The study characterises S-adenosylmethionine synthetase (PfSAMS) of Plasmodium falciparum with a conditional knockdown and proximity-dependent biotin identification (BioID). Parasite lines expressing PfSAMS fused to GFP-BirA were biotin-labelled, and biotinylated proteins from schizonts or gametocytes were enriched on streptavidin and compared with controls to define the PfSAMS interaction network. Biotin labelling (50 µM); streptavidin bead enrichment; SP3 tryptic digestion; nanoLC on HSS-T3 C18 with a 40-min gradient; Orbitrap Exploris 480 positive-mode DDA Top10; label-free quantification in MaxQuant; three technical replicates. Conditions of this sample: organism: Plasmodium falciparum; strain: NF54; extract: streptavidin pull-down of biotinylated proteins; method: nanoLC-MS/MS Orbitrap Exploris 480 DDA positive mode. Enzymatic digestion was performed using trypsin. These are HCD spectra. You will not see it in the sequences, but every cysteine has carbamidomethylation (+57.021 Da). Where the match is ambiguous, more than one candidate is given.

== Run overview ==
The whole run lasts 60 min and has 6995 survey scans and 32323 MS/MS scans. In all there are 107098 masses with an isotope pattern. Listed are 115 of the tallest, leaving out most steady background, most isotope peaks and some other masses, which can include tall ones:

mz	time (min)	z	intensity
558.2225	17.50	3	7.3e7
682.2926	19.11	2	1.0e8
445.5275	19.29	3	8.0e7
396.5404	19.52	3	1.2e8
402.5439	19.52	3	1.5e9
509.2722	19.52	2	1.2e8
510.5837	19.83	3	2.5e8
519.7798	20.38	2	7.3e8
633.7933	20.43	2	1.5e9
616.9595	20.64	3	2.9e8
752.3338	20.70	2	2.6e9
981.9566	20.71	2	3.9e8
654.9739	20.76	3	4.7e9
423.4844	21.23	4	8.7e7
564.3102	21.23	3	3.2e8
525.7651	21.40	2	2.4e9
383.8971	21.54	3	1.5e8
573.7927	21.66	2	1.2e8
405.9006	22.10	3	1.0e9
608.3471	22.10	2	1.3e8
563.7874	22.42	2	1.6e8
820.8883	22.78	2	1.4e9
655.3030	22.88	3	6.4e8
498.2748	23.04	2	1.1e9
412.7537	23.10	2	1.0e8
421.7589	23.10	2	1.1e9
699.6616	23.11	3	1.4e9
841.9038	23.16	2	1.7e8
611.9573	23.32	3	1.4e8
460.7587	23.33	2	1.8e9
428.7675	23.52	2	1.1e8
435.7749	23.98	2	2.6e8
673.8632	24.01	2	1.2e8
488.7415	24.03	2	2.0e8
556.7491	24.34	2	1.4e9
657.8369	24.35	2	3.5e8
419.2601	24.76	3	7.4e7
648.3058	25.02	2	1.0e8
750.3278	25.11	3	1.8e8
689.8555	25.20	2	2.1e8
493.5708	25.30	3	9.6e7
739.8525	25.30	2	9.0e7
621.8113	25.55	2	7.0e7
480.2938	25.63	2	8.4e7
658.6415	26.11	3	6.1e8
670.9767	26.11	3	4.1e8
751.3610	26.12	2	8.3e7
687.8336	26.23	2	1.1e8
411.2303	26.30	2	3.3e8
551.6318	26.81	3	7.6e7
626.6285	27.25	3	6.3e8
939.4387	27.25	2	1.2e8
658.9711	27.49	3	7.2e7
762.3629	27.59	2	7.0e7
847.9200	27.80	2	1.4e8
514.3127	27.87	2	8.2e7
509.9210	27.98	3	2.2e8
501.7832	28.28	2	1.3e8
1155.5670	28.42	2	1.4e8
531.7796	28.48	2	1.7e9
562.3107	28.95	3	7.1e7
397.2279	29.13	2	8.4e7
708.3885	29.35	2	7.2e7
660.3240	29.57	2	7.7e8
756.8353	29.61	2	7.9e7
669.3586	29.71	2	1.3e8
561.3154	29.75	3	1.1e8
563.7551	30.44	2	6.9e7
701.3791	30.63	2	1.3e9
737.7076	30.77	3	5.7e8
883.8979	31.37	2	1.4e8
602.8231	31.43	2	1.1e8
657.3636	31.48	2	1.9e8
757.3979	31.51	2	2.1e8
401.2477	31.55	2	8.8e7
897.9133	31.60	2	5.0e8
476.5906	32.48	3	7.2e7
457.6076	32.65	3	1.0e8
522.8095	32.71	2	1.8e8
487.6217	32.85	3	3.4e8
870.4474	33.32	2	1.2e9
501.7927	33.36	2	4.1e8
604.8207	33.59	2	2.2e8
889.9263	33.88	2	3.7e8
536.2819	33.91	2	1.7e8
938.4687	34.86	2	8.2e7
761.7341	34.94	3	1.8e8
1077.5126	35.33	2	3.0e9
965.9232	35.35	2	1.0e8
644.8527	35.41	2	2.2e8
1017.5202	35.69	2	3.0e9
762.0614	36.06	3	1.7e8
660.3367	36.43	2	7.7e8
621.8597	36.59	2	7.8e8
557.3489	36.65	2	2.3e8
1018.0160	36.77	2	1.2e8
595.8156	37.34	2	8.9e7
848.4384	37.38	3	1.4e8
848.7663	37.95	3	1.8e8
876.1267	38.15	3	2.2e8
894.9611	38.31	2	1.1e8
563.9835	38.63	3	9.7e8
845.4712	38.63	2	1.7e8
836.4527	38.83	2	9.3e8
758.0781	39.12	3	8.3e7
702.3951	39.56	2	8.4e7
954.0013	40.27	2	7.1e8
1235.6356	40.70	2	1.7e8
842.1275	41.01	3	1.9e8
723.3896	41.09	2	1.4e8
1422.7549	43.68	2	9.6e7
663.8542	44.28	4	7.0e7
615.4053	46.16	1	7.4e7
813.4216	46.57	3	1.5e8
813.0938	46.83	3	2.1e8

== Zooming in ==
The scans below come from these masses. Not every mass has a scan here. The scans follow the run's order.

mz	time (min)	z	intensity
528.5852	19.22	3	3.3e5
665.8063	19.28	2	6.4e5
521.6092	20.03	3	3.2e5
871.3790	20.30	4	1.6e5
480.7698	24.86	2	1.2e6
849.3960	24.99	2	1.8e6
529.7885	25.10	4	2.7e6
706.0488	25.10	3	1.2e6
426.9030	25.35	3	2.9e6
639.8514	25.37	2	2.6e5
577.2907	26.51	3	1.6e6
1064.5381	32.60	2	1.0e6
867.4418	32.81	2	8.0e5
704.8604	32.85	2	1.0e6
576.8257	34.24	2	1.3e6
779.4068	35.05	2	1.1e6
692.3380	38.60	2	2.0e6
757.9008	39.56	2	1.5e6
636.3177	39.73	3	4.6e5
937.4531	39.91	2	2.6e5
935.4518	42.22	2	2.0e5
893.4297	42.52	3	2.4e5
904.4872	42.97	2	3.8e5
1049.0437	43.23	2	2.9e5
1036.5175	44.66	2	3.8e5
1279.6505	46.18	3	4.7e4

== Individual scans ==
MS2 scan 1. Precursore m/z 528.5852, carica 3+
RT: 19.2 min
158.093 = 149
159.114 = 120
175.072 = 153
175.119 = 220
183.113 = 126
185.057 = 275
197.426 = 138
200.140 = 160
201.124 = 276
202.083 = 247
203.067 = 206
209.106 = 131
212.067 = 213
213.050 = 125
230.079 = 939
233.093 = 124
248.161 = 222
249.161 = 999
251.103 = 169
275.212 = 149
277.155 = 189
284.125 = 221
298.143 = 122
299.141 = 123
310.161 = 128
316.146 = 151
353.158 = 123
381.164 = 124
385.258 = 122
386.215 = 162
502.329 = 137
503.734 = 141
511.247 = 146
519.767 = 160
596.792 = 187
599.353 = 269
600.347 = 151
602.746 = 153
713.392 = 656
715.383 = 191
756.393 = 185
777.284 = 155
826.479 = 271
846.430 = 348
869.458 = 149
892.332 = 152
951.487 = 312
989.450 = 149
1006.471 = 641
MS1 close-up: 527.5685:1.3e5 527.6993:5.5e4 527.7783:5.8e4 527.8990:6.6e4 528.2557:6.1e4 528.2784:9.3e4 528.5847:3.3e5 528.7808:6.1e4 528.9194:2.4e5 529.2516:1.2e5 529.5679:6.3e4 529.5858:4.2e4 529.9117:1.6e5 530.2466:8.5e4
Labelled peaks:
y2: 275.212
y4: 502.329
y7: 846.430
y8: 1006.471
y8^2+: 503.734
y10^2+: 596.792
b2: 277.155
y5-18: 599.353
y6-18: 713.392
y8-17: 989.450
a2: 249.161
Potential peptides:
1) YLDSVCDNDNLKK	99%

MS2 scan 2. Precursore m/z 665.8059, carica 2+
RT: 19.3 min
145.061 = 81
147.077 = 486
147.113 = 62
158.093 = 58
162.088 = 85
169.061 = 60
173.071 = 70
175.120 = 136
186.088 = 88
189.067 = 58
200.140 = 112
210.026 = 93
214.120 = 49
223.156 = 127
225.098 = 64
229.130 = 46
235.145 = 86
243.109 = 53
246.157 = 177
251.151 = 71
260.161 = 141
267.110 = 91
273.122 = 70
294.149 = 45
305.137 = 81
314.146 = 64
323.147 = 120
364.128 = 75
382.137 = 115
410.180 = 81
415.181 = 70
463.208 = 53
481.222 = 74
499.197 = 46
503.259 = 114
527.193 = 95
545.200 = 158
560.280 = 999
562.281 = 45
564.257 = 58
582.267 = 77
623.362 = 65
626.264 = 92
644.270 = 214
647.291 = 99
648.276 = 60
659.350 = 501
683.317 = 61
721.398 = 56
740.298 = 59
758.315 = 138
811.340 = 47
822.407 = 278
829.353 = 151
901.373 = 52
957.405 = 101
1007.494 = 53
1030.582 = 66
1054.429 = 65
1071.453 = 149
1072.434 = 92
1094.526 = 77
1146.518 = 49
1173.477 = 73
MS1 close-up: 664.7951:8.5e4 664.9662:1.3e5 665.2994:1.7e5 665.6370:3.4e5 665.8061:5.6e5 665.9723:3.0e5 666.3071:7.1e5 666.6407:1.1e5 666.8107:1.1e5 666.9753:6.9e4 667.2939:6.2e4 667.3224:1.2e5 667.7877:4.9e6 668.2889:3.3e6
Labelled peaks:
y1: 147.077
y2: 260.161
b2: 267.110
b3: 382.137
b4: 545.200
b5: 644.270
b6: 758.315
b7: 829.353
b7^2+: 415.181
b8: 957.405
b9: 1071.453
b3-18: 364.128
b4-18: 527.193
b5-18: 626.264
b6-18: 740.298
b7-18: 811.340
b9-17: 1054.429
int. NAQ: 314.146
Potential peptides:
1) EHDYVNAQNIQ	99%

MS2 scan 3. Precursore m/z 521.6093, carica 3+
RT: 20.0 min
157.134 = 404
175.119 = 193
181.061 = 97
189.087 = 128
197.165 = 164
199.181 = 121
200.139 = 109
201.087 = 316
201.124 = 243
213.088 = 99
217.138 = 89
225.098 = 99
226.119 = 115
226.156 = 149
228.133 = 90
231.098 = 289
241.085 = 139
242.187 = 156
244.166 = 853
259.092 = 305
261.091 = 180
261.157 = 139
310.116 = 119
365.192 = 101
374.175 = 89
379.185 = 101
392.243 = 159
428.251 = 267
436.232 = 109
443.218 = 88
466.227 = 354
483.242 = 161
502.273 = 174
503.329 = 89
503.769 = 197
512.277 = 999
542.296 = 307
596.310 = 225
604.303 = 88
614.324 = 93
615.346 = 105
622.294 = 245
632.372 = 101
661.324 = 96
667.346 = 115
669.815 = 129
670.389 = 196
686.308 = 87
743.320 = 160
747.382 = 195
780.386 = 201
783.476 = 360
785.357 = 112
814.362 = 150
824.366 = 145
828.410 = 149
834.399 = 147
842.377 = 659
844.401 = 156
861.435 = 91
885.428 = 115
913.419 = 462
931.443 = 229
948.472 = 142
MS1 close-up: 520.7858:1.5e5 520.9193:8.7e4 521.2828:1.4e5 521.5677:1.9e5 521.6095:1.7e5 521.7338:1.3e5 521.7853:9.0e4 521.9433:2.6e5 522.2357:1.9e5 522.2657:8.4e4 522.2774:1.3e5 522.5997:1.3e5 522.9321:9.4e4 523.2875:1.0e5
Labelled peaks:
y4: 503.329
y5: 632.372
y6: 747.382
y7: 861.435
y8: 948.472
y11^2+: 661.324
b2: 242.187
b4: 502.273
b5: 615.346
b8: 931.443
b8^2+: 466.227
y6-18^2+: 365.192
y7-17: 844.401
Potential peptides:
1) KIMELSNDEDKIK	99%

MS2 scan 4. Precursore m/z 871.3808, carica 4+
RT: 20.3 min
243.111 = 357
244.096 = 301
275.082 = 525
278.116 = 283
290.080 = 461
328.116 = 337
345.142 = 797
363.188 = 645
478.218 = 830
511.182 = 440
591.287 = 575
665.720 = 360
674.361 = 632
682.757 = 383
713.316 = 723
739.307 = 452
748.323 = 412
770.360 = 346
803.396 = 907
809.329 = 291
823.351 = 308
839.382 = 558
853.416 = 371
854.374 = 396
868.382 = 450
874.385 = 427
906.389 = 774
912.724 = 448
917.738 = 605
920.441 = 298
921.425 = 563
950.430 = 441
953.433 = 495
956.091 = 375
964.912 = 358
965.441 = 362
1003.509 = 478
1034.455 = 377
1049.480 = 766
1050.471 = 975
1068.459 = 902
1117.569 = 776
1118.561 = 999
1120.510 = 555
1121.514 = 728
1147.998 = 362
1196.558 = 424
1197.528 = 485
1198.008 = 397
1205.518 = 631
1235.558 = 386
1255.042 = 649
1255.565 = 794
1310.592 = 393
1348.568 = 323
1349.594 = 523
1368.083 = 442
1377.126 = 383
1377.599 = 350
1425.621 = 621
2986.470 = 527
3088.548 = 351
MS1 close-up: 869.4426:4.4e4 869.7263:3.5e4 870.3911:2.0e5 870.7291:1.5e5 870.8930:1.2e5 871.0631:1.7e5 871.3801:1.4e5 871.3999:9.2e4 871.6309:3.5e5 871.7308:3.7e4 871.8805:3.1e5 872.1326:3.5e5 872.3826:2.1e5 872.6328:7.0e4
Labelled peaks:
y3: 363.188
y7: 839.382
y8: 953.433
y9: 1068.459
y10: 1196.558
y12: 1425.621
y12^2+: 713.316
y16^2+: 965.441
y19^2+: 1147.998
y20^2+: 1205.518
y21^2+: 1255.042
y23^3+: 917.738
b3: 345.142
b3-17: 328.116
Potential peptides:
1) TNECNINQVDNNHNNYINDKDNTFNNSEK	90%
Probable co-eluting peptide: DIYNNAENNTIDESK (2+, m/z 870.39): y4 478.218, y9 1049.480, y10 1120.510, b12 1377.599

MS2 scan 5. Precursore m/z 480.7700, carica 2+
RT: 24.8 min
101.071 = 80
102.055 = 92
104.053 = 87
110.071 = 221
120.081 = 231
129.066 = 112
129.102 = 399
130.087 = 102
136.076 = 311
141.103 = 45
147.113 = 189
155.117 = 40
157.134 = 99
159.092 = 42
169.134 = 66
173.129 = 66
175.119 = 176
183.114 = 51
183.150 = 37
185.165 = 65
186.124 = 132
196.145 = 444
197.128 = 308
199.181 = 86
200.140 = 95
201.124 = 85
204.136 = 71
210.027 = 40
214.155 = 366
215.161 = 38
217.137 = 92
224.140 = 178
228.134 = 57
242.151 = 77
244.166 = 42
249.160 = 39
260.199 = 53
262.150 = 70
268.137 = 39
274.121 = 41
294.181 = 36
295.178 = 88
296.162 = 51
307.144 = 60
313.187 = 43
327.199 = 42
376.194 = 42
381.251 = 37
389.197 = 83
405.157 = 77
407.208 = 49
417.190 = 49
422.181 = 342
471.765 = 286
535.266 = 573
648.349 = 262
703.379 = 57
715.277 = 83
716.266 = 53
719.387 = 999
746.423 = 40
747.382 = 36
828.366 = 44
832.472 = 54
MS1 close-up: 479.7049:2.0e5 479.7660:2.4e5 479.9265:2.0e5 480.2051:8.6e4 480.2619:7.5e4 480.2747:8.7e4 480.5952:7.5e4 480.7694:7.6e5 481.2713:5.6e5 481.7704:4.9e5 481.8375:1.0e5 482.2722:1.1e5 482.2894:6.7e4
Labelled peaks:
y1: 175.119
y2: 262.150
y3: 422.181
y4: 535.266
y4^2+: 268.137
y5: 648.349
y6: 719.387
y7: 832.472
b2: 242.151
b3: 313.187
y3-17: 405.157
b2-18: 224.140
b3-18: 295.178
b3-17: 296.162
a1: 101.071
a2: 214.155
parent-18^2+: 471.765
int. IC: 274.121
Potential peptides:
1) QIALICSR	99%

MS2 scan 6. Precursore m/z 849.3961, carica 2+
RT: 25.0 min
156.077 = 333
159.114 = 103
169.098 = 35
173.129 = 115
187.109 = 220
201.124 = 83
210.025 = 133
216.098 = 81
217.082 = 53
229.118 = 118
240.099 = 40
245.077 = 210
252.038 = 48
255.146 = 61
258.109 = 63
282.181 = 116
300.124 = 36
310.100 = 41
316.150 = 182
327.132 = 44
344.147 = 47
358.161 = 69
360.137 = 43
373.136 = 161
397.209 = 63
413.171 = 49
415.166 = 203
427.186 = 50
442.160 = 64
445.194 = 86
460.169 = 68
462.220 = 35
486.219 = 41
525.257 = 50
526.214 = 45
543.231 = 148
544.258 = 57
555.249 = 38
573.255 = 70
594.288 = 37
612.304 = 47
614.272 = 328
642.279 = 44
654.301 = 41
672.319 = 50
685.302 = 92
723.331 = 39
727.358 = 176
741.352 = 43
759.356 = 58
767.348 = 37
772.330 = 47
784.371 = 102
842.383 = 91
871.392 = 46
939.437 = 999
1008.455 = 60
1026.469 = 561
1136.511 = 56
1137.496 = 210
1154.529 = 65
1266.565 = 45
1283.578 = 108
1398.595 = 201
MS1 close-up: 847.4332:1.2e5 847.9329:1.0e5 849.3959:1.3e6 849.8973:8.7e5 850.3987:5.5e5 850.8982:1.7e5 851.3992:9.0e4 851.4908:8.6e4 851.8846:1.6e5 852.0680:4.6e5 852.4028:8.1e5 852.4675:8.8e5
Labelled peaks:
y1: 156.077
y2: 255.146
y4: 543.231
y5: 614.272
y6: 727.358
y7: 842.383
y8: 939.437
y9: 1026.469
y10: 1154.529
y11: 1283.578
y12: 1398.595
b2: 187.109
b5: 544.258
b6: 672.319
b7: 759.356
y4-17: 526.214
y9-18: 1008.455
y10-18: 1136.511
y10-17: 1137.496
b2-18: 169.098
b3-18: 282.181
b4-18: 397.209
a2: 159.114
int. SI-28: 173.129
int. SI: 201.124
int. QS: 216.098
int. DE-28: 217.082
int. ID: 229.118
int. EQ-18: 240.099
int. DE: 245.077
int. EQ: 258.109
int. SID: 316.150
int. IDE: 358.161
int. AQC: 360.137
int. DEQ: 373.136
int. SIDE: 445.194
int. DEQS: 460.169
int. IDEQ: 486.219
int. PDIAQC: 685.302
Potential peptides:
1) VSIDEQSPDIAQCVH	99%

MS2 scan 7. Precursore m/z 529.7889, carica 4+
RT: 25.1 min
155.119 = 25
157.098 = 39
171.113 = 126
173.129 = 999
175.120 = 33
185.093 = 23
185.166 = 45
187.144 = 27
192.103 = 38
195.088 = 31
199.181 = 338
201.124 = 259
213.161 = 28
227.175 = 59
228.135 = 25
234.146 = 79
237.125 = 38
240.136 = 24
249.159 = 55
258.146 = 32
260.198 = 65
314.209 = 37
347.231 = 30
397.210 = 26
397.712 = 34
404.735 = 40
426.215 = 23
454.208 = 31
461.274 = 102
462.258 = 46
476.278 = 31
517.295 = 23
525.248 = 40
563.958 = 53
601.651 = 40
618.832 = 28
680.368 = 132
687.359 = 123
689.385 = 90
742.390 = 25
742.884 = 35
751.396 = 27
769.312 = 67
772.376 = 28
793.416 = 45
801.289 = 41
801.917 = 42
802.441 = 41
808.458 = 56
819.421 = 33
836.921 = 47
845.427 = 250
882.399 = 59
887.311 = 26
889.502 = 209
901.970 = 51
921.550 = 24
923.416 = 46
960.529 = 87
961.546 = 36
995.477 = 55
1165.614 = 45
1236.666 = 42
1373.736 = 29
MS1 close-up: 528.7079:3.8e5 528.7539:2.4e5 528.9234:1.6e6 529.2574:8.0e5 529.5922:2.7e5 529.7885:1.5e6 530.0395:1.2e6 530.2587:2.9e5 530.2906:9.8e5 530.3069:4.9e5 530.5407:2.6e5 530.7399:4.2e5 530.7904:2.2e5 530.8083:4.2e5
Labelled peaks:
y2: 260.198
y4: 517.295
y5: 680.368
y6: 808.458
y6^2+: 404.735
y7: 921.550
y7^2+: 461.274
y9: 1165.614
y10: 1236.666
y10^2+: 618.832
y11: 1373.736
y11^2+: 687.359
y12^2+: 751.396
y13^2+: 801.917
y14^2+: 845.427
y14^3+: 563.958
y15^2+: 901.970
y15^3+: 601.651
b2: 201.124
b3: 314.209
b9^2+: 476.278
y12-18^2+: 742.390
y12-17^2+: 742.884
y13-17^2+: 793.416
y14-17^2+: 836.921
a2: 173.129
int. VL-28: 185.166
int. LI-28: 199.181
int. VL: 213.161
int. LI: 227.175
int. STQH: 454.208
Potential peptides:
1) TVLISTQHAEDIKYEQLK	99%

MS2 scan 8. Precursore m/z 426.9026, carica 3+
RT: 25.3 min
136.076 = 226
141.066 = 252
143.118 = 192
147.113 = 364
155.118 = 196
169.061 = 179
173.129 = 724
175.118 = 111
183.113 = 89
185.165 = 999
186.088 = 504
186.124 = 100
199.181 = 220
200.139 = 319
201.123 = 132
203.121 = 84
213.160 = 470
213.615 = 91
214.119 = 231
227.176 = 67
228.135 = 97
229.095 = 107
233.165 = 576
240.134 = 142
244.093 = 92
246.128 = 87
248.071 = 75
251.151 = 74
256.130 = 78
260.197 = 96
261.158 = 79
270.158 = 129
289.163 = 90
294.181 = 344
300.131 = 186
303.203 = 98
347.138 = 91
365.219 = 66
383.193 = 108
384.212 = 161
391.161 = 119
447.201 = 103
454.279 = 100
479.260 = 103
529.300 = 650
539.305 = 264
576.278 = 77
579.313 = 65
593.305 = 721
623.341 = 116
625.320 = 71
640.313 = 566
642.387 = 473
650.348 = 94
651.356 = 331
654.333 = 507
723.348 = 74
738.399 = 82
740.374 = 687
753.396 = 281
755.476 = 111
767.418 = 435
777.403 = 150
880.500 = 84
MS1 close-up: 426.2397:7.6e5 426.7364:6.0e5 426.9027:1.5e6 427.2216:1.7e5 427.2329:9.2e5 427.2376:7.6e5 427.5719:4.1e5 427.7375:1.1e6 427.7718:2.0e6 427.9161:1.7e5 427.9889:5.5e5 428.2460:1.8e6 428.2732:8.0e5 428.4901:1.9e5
Labelled peaks:
y1: 175.118
y2: 289.163
y3^2+: 213.615
y4: 539.305
y4^2+: 270.158
y5: 654.333
y6: 767.418
y6^2+: 384.212
y7: 880.500
b2: 186.088
b2-17: 169.061
Potential peptides:
1) ANVNILDIHNR	99%

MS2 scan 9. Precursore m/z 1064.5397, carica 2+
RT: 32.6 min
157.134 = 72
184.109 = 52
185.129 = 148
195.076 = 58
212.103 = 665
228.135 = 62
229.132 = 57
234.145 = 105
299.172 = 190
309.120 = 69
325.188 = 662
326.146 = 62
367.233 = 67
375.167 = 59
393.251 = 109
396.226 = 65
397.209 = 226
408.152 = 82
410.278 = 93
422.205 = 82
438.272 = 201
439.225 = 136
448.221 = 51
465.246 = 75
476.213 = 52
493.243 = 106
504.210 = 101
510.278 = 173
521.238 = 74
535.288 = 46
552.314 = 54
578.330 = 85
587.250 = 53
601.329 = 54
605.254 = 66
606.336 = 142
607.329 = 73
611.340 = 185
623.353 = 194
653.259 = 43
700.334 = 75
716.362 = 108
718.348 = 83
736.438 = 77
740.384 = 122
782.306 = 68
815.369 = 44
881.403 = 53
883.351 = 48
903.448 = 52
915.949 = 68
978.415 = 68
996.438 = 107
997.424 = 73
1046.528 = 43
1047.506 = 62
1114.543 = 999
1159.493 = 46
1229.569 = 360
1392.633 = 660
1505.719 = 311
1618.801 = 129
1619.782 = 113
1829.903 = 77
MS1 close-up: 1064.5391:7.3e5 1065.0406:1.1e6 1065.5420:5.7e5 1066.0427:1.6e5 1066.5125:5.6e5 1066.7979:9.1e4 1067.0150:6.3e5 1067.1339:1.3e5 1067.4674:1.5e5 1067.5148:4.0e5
Labelled peaks:
y2: 234.145
y3: 397.209
y5: 611.340
y6: 740.384
y7: 903.448
y9: 1114.543
y10: 1229.569
y11: 1392.633
y12: 1505.719
y15: 1829.903
b2: 185.129
b3: 299.172
b4: 396.226
b6: 623.353
b7: 736.438
b5-17: 493.243
a2: 157.134
int. NP-28: 184.109
int. NP: 212.103
int. NL: 228.135
int. PNL: 325.188
int. NPN: 326.146
int. PNY: 375.167
int. PNLI: 438.272
int. PNYE: 504.210
int. PNYET: 605.254
int. PNLIYD: 716.362
int. PNYETI: 718.348
Potential peptides:
1) LANPNLIYDPNYETIYSK	99%

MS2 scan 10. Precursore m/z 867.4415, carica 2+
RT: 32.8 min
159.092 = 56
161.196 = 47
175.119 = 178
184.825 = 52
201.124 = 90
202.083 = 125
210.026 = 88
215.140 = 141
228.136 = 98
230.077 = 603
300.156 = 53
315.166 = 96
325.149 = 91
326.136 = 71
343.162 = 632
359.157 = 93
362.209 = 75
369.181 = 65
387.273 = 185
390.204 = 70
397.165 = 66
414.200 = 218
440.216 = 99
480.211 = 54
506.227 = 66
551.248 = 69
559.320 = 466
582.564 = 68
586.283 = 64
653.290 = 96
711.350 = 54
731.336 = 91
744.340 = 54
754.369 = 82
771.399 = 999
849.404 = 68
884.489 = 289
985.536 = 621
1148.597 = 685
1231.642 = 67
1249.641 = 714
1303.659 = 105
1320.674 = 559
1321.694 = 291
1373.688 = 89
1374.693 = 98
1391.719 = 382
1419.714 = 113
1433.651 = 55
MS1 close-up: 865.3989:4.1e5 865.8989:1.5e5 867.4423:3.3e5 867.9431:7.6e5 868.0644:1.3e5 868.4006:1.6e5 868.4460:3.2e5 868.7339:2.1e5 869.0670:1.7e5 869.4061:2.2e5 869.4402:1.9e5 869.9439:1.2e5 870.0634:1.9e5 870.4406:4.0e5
Labelled peaks:
y1: 175.119
y3: 387.273
y5: 559.320
y7: 771.399
y8: 884.489
y9: 985.536
y10: 1148.597
y11: 1249.641
y12: 1320.674
y13: 1391.719
b2: 230.077
b3: 343.162
b4: 414.200
b6: 586.283
y7-17: 754.369
y11-18: 1231.642
y12-17: 1303.659
y13-17: 1374.693
b3-18: 325.149
b3-17: 326.136
b7-18: 731.336
a2: 202.083
a3: 315.166
int. TL: 215.140
int. DLA: 300.156
Potential peptides:
1) NDLAATYTLPDGDVLR	99%

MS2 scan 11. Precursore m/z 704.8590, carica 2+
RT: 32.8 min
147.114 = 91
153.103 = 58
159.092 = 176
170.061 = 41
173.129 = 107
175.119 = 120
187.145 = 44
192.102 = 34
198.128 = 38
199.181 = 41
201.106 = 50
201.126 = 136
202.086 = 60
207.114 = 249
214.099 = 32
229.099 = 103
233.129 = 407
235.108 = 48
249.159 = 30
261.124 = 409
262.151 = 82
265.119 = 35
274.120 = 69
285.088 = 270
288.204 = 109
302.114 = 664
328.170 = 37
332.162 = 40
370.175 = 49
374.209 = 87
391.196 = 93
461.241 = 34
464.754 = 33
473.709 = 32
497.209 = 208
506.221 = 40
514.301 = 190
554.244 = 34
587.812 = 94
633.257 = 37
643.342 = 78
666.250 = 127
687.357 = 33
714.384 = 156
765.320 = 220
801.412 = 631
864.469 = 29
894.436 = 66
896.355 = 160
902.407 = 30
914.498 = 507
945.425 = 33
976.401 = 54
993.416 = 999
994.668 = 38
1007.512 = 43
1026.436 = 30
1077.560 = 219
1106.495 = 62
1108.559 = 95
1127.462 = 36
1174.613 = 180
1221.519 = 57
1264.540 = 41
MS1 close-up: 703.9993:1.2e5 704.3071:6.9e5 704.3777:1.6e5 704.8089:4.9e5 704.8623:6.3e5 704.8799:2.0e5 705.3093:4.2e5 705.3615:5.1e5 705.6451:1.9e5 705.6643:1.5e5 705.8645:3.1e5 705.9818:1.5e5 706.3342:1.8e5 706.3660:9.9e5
Labelled peaks:
y1: 175.119
y2: 288.204
y4: 514.301
y5: 643.342
y6: 714.384
y7: 801.412
y8: 914.498
y9: 1077.560
y10: 1174.613
y10^2+: 587.812
b2: 235.108
b3: 332.162
a2: 207.114
int. PYI: 374.209
int. PYIS: 461.241
Potential peptides:
1) SFPYISAEPELR	99%

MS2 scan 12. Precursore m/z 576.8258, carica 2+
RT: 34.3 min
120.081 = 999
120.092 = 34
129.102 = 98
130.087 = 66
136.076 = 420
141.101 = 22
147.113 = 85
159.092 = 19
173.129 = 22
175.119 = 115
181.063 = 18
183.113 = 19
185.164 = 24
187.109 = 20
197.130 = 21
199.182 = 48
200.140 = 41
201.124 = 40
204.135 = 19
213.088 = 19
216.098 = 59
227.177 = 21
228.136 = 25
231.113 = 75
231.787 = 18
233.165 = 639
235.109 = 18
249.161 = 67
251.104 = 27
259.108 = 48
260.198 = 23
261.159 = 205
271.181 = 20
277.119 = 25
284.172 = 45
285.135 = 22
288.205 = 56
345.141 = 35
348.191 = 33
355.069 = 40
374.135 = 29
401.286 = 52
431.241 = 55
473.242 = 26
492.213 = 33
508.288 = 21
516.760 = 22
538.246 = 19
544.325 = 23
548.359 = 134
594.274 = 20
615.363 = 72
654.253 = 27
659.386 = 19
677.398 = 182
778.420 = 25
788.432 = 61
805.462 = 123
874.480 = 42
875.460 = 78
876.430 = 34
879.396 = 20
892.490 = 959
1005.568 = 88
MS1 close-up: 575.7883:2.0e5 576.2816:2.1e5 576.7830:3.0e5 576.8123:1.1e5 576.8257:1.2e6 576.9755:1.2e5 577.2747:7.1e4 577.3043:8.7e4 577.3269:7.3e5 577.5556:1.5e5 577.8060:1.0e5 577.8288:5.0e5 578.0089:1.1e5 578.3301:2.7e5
Labelled peaks:
y1: 175.119
y2: 288.205
y3: 401.286
y4: 548.359
y5: 677.398
y6: 805.462
y7: 892.490
y8: 1005.568
b2: 261.159
b3: 348.191
y2-17: 271.181
y5-18: 659.386
y6-17: 788.432
y7-18: 874.480
y7-17: 875.460
a2: 233.165
int. LS-28: 173.129
int. LS-18: 183.113
int. IL-28: 199.182
int. LS: 201.124
int. SQ: 216.098
int. IL: 227.177
int. EF-18: 259.108
int. EF: 277.119
int. SQE: 345.141
imm(F): 120.081
Potential peptides:
1) FLSQEFILR	99%

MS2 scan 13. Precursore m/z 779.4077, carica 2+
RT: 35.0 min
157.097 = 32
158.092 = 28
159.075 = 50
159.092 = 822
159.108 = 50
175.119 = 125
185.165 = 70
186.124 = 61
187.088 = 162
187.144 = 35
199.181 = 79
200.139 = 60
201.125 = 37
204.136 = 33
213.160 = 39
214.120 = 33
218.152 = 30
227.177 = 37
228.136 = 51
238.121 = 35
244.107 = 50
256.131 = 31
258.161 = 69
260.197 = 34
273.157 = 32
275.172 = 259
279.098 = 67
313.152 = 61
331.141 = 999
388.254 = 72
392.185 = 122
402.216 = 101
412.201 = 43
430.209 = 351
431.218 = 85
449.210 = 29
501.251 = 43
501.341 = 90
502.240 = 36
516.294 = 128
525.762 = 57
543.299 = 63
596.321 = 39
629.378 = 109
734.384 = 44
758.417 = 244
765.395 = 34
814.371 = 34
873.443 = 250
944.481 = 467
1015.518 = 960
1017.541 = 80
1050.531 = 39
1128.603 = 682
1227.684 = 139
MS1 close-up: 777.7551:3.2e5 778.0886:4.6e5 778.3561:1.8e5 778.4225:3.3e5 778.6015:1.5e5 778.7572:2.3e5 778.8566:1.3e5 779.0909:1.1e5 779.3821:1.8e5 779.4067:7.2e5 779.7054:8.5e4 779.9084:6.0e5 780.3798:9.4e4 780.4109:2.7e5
Labelled peaks:
y1: 175.119
y4: 516.294
y5: 629.378
y6: 758.417
y7: 873.443
y8: 944.481
y9: 1015.518
y10: 1128.603
b3: 331.141
b4: 430.209
b5: 543.299
y1-17: 158.092
b4-18: 412.201
b6-18: 596.321
a4: 402.216
int. VI-28: 185.165
int. IN-28: 200.139
int. VI: 213.160
int. IN: 228.136
int. GW: 244.107
imm(W): 159.092
Potential peptides:
1) SGWVIAADEINNLR	99%

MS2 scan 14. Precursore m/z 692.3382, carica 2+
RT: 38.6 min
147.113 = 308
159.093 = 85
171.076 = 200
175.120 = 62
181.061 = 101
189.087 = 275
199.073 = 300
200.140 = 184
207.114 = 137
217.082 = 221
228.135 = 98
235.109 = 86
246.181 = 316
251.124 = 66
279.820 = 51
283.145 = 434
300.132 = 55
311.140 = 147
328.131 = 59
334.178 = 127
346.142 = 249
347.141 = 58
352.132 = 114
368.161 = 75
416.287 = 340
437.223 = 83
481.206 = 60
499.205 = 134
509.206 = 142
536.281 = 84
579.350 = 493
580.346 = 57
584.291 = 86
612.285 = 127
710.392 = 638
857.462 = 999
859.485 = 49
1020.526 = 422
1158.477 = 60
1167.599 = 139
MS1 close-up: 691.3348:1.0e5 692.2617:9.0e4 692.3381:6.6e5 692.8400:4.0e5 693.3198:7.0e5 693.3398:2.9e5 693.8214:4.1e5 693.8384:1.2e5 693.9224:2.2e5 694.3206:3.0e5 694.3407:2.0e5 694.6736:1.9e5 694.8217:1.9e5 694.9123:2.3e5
Labelled peaks:
y1: 147.113
y2: 246.181
y4: 416.287
y5: 579.350
y6: 710.392
y7: 857.462
y8: 1020.526
y9: 1167.599
b2: 217.082
b2-18: 199.073
b3-18: 346.142
b4-18: 509.206
a2: 189.087
int. SF-28: 207.114
int. SF: 235.109
int. FY-28: 283.145
int. FY: 311.140
int. YGI: 334.178
int. MYG: 352.132
int. FMYG: 499.205
Potential peptides:
1) ESFYFMYGIVK	99%

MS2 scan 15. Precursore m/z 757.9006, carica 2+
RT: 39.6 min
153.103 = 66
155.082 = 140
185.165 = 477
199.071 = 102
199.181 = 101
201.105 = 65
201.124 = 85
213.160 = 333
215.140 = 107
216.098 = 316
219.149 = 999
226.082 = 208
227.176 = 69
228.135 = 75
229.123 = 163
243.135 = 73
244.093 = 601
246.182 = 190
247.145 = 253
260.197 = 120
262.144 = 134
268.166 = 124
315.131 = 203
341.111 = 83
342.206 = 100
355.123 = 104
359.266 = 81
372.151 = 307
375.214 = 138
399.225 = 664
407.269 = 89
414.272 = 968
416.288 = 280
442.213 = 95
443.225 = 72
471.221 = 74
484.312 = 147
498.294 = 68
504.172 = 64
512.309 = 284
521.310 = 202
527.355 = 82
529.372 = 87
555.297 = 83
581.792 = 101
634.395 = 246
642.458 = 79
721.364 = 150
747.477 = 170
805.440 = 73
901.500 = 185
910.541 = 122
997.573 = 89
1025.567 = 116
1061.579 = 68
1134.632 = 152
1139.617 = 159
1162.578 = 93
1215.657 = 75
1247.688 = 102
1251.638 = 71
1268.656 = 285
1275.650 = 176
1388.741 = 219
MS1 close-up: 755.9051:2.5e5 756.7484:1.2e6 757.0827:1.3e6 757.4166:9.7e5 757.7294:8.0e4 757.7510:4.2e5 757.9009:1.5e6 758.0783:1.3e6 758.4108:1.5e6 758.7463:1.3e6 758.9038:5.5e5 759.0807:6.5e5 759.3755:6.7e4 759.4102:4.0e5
Labelled peaks:
y2: 260.197
y3: 407.269
y4: 521.310
y5: 634.395
y6: 747.477
y7: 910.541
y8: 1025.567
y9: 1139.617
y10: 1268.656
b2: 247.145
y10-17: 1251.638
a2: 219.149
Potential peptides:
1) FVENDYIINFIK	99%
Probable co-eluting peptide: NEAGVPMVNLLHNENIIPGIK (3+, m/z 758.08): b2 244.093, b3 315.131, b4 372.151, y4 414.272, b5 471.221, y5 527.355, y9 997.573, y10 1134.632, b12 1275.650

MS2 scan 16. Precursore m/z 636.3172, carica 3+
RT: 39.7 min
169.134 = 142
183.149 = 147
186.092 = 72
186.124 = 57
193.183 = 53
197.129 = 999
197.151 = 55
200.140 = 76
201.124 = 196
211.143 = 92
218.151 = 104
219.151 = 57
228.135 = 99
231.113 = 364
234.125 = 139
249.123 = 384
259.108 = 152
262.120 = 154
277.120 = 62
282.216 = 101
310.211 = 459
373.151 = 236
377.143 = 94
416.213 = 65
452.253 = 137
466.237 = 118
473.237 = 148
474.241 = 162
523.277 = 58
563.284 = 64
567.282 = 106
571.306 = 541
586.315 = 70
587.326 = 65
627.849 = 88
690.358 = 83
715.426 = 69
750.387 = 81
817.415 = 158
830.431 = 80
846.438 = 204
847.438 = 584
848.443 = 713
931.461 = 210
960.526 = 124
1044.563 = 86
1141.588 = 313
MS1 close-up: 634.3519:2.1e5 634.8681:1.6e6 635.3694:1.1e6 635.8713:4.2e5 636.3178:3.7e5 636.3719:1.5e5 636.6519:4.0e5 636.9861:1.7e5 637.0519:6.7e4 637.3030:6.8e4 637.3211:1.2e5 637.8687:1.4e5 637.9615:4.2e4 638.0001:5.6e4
Labelled peaks:
y2: 218.151
y4: 452.253
y5: 567.282
y7: 817.415
y8: 931.461
y8^2+: 466.237
y9: 1044.563
y10: 1141.588
y10^2+: 571.306
y11^2+: 627.849
b2: 277.120
y2-18: 200.140
y2-17: 201.124
y13-17^2+: 750.387
b2-18: 259.108
b3-18: 373.151
a2: 249.123
int. PINHLD: 690.358
Potential peptides:
1) EFNFDLPINHLDSFAK	99%

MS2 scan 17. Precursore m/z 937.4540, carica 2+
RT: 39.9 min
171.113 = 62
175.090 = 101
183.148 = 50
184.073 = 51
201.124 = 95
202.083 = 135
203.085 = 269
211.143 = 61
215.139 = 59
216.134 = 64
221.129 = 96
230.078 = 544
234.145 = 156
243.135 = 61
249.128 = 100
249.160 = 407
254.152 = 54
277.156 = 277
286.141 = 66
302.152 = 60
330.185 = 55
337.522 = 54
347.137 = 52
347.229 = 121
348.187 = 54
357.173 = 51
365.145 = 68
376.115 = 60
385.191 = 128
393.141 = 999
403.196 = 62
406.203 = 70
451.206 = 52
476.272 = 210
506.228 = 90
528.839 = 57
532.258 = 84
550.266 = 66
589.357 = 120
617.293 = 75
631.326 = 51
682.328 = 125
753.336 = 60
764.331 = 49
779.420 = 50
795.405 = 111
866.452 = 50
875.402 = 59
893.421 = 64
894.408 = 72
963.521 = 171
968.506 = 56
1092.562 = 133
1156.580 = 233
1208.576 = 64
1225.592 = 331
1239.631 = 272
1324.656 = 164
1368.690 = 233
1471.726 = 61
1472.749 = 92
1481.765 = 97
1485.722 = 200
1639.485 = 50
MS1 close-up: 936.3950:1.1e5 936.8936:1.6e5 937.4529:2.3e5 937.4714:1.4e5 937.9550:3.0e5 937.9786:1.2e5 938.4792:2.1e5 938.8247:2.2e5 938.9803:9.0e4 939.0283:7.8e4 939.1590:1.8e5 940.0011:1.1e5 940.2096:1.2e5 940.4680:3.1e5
Labelled peaks:
y2: 234.145
y3: 347.229
y4: 476.272
y5: 589.357
y8: 963.521
y9: 1092.562
y10: 1239.631
y12: 1481.765
b2: 230.078
b3: 393.141
b4: 506.228
y2-18: 216.134
b3-17: 376.115
b6-18: 764.331
a2: 202.083
a3: 365.145
int. IS: 201.124
int. TL: 215.139
int. IE: 243.135
int. YI-28: 249.160
int. YI: 277.156
Potential peptides:
1) NDYIEFECTLIEISK	99%
Probable co-eluting peptide: MAVTFVGNSTAIQEMFK (2+, m/z 937.47): b2 203.085, b3 302.152, y5 682.328, y6 795.405, y7 866.452, y11 1225.592, y12 1324.656, y13 1471.726

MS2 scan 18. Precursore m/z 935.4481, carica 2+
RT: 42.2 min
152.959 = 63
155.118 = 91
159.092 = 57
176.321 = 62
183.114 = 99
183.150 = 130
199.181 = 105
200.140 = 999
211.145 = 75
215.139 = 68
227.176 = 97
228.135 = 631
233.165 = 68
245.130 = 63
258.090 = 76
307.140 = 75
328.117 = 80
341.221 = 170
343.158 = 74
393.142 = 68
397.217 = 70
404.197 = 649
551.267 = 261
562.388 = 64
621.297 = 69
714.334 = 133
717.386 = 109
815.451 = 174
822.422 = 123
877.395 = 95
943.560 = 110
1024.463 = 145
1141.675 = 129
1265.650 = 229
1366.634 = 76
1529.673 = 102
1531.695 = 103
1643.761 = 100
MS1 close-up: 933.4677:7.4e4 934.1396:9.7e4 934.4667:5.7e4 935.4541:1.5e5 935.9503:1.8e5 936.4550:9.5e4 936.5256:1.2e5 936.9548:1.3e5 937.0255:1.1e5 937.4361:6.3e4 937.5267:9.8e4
Labelled peaks:
y2: 307.140
y3: 404.197
y4: 551.267
y5: 714.334
y6: 877.395
y7: 1024.463
y10: 1366.634
y11: 1529.673
b2: 228.135
b3: 341.221
a2: 200.140
int. II-28: 199.181
int. II: 227.176
int. FP: 245.130
int. PC: 258.090
int. YND: 393.142
Potential peptides:
1) NIIYNDIFYYFPCK	99%

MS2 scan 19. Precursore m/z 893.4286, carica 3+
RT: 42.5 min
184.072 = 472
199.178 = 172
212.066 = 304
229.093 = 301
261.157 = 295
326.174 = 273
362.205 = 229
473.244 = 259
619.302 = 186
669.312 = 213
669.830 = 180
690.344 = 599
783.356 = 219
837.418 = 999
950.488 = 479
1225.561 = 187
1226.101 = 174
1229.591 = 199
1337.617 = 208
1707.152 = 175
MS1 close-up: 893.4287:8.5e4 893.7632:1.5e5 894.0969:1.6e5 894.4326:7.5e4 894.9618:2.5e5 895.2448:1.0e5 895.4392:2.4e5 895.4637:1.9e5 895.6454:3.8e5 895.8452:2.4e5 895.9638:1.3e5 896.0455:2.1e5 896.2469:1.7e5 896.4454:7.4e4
Labelled peaks:
y2: 261.157
y3: 362.205
y5: 619.302
y6: 690.344
y7: 837.418
y8: 950.488
b2: 229.093
b13^2+: 783.356
y4-17: 473.244
b2-17: 212.066
int. PLD: 326.174
Potential peptides:
1) NNPLDFLKDTEYDYLFAEQTNK	90%

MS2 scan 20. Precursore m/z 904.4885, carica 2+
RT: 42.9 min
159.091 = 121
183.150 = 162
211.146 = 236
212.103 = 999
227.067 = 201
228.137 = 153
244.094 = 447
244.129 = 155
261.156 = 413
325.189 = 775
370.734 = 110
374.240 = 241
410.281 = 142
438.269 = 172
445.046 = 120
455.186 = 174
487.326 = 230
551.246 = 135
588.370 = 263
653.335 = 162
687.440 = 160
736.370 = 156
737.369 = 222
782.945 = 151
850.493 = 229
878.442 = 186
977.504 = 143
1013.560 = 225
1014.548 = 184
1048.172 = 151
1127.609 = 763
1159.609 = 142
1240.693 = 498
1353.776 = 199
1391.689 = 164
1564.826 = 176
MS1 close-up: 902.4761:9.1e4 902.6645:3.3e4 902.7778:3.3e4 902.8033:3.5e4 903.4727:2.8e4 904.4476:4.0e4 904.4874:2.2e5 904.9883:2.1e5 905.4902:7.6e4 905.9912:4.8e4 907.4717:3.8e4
Labelled peaks:
y2: 261.156
y3: 374.240
y4: 487.326
y5: 588.370
y6: 687.440
y7: 850.493
y8: 1013.560
y9: 1127.609
y10: 1240.693
y11: 1353.776
y13^2+: 782.945
b2: 244.094
b4: 455.186
y2-17: 244.129
b2-17: 227.067
b5-17: 551.246
int. PN: 212.103
int. PNL: 325.189
int. PNLI: 438.269
Potential peptides:
1) DQPNLINYYVTLINK	99%

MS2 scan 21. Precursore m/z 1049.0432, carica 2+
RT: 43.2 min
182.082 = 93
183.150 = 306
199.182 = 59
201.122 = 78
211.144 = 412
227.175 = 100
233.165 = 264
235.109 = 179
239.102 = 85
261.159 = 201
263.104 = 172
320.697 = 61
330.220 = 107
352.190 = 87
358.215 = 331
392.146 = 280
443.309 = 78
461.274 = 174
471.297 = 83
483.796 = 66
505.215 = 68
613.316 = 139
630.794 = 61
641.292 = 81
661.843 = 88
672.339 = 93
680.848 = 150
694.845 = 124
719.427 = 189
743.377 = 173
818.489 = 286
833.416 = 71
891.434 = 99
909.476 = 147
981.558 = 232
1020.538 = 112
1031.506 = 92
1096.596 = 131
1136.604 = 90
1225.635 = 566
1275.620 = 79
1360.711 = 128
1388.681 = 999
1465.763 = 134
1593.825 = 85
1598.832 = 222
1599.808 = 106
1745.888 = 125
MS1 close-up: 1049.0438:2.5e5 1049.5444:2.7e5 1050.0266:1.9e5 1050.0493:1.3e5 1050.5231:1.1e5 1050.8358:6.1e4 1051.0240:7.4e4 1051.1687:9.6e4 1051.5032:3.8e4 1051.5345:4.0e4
Labelled peaks:
y1: 182.082
y2: 239.102
y3: 352.190
b2: 227.175
b6: 719.427
b7: 818.489
b8: 981.558
b9: 1096.596
b10: 1225.635
b10^2+: 613.316
b11: 1388.681
b11^2+: 694.845
b12^2+: 743.377
b13: 1598.832
b14: 1745.888
a2: 199.182
int. PL-28: 183.150
int. PL: 211.144
int. PLF: 358.215
int. PLFI: 471.297
Potential peptides:
1) LLQNIHVYDEYPLFIGY	99%
Probable co-eluting peptide: DFELQDTLNIADYVSLNK (2+, m/z 1049.52): y2 261.159, b2 263.104, b3 392.146, y4 461.274, y8 909.476, y10 1136.604, y13 1465.763, y14 1593.825

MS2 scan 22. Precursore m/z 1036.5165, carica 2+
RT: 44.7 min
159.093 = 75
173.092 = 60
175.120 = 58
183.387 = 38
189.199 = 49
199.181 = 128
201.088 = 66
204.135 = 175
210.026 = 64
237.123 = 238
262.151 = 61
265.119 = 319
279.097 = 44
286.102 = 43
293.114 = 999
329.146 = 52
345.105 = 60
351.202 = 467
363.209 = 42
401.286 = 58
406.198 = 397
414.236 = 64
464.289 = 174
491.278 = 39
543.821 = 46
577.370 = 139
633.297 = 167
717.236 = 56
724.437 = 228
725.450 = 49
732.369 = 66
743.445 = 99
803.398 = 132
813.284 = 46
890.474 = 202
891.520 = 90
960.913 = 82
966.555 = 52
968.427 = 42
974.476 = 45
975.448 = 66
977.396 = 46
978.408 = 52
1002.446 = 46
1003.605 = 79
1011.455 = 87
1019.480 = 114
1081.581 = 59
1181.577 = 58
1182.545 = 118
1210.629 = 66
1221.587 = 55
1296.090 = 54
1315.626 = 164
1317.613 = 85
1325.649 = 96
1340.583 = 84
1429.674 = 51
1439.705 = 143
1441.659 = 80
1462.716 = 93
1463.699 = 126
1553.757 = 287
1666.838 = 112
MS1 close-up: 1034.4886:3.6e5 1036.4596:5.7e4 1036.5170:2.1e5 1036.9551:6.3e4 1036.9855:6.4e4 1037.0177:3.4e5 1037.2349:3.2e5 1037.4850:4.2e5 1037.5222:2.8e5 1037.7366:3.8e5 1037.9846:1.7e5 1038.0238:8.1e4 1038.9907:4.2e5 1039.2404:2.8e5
Labelled peaks:
y2: 204.135
y3: 351.202
y4: 464.289
y5: 577.370
y6: 724.437
y8: 966.555
y9: 1081.581
y10: 1210.629
y11: 1325.649
y12: 1439.705
y13: 1553.757
y14: 1666.838
y15^2+: 890.474
b2: 293.114
b3: 406.198
a2: 265.119
Potential peptides:
1) YEIINNDEDEIFLIFGK	99%

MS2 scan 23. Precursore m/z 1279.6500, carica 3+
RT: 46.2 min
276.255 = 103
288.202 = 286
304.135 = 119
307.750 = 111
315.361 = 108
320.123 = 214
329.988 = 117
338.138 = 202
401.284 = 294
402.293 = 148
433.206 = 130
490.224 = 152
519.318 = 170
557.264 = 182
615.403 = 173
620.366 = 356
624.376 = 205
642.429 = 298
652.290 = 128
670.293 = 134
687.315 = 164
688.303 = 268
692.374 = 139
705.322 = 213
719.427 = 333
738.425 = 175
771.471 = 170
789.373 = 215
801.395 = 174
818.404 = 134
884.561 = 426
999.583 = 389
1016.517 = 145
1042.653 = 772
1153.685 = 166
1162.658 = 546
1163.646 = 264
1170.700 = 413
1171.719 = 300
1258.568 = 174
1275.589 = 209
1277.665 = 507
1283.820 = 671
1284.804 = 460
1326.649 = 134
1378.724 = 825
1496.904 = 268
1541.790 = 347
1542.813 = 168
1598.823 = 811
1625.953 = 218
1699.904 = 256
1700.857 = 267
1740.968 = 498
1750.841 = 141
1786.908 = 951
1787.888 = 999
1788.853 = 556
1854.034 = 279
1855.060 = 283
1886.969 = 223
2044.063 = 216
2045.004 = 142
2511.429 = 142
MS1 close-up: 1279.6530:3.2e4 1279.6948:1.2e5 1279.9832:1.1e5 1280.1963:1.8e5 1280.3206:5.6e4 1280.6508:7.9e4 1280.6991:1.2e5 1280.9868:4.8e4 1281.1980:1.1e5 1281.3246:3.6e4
Labelled peaks: -
Potential peptides: unassigned
Seems to contain ions of: TGTISNMIDENVIQPLLVTSTAIK (2+, m/z 1279.69): y5 519.318, y6 620.366, b7 705.322, y7 719.427, b8 818.404, y10 1042.653, b12 1275.589, y14 1496.904, y15 1625.953, y16 1740.968

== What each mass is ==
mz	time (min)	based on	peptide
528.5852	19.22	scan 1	YLDSVCDNDNLKK
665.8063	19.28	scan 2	EHDYVNAQNIQ
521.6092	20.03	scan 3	KIMELSNDEDKIK
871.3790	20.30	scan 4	TNECNINQVDNNHNNYINDKDNTFNNSEK
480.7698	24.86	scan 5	QIALICSR
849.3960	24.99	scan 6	VSIDEQSPDIAQCVH
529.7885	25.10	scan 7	TVLISTQHAEDIKYEQLK
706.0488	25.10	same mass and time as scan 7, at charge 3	TVLISTQHAEDIKYEQLK
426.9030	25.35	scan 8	ANVNILDIHNR
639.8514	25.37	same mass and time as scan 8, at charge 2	ANVNILDIHNR
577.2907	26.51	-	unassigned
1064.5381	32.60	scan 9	LANPNLIYDPNYETIYSK
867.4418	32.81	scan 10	NDLAATYTLPDGDVLR
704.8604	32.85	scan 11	SFPYISAEPELR
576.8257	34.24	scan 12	FLSQEFILR
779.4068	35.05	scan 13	SGWVIAADEINNLR
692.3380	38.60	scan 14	ESFYFMYGIVK
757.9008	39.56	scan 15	FVENDYIINFIK
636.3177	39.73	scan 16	EFNFDLPINHLDSFAK
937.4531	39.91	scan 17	NDYIEFECTLIEISK
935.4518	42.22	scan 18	NIIYNDIFYYFPCK
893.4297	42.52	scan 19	NNPLDFLKDTEYDYLFAEQTNK
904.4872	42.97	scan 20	DQPNLINYYVTLINK
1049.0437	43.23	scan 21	LLQNIHVYDEYPLFIGY
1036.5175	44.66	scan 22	YEIINNDEDEIFLIFGK
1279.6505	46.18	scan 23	unassigned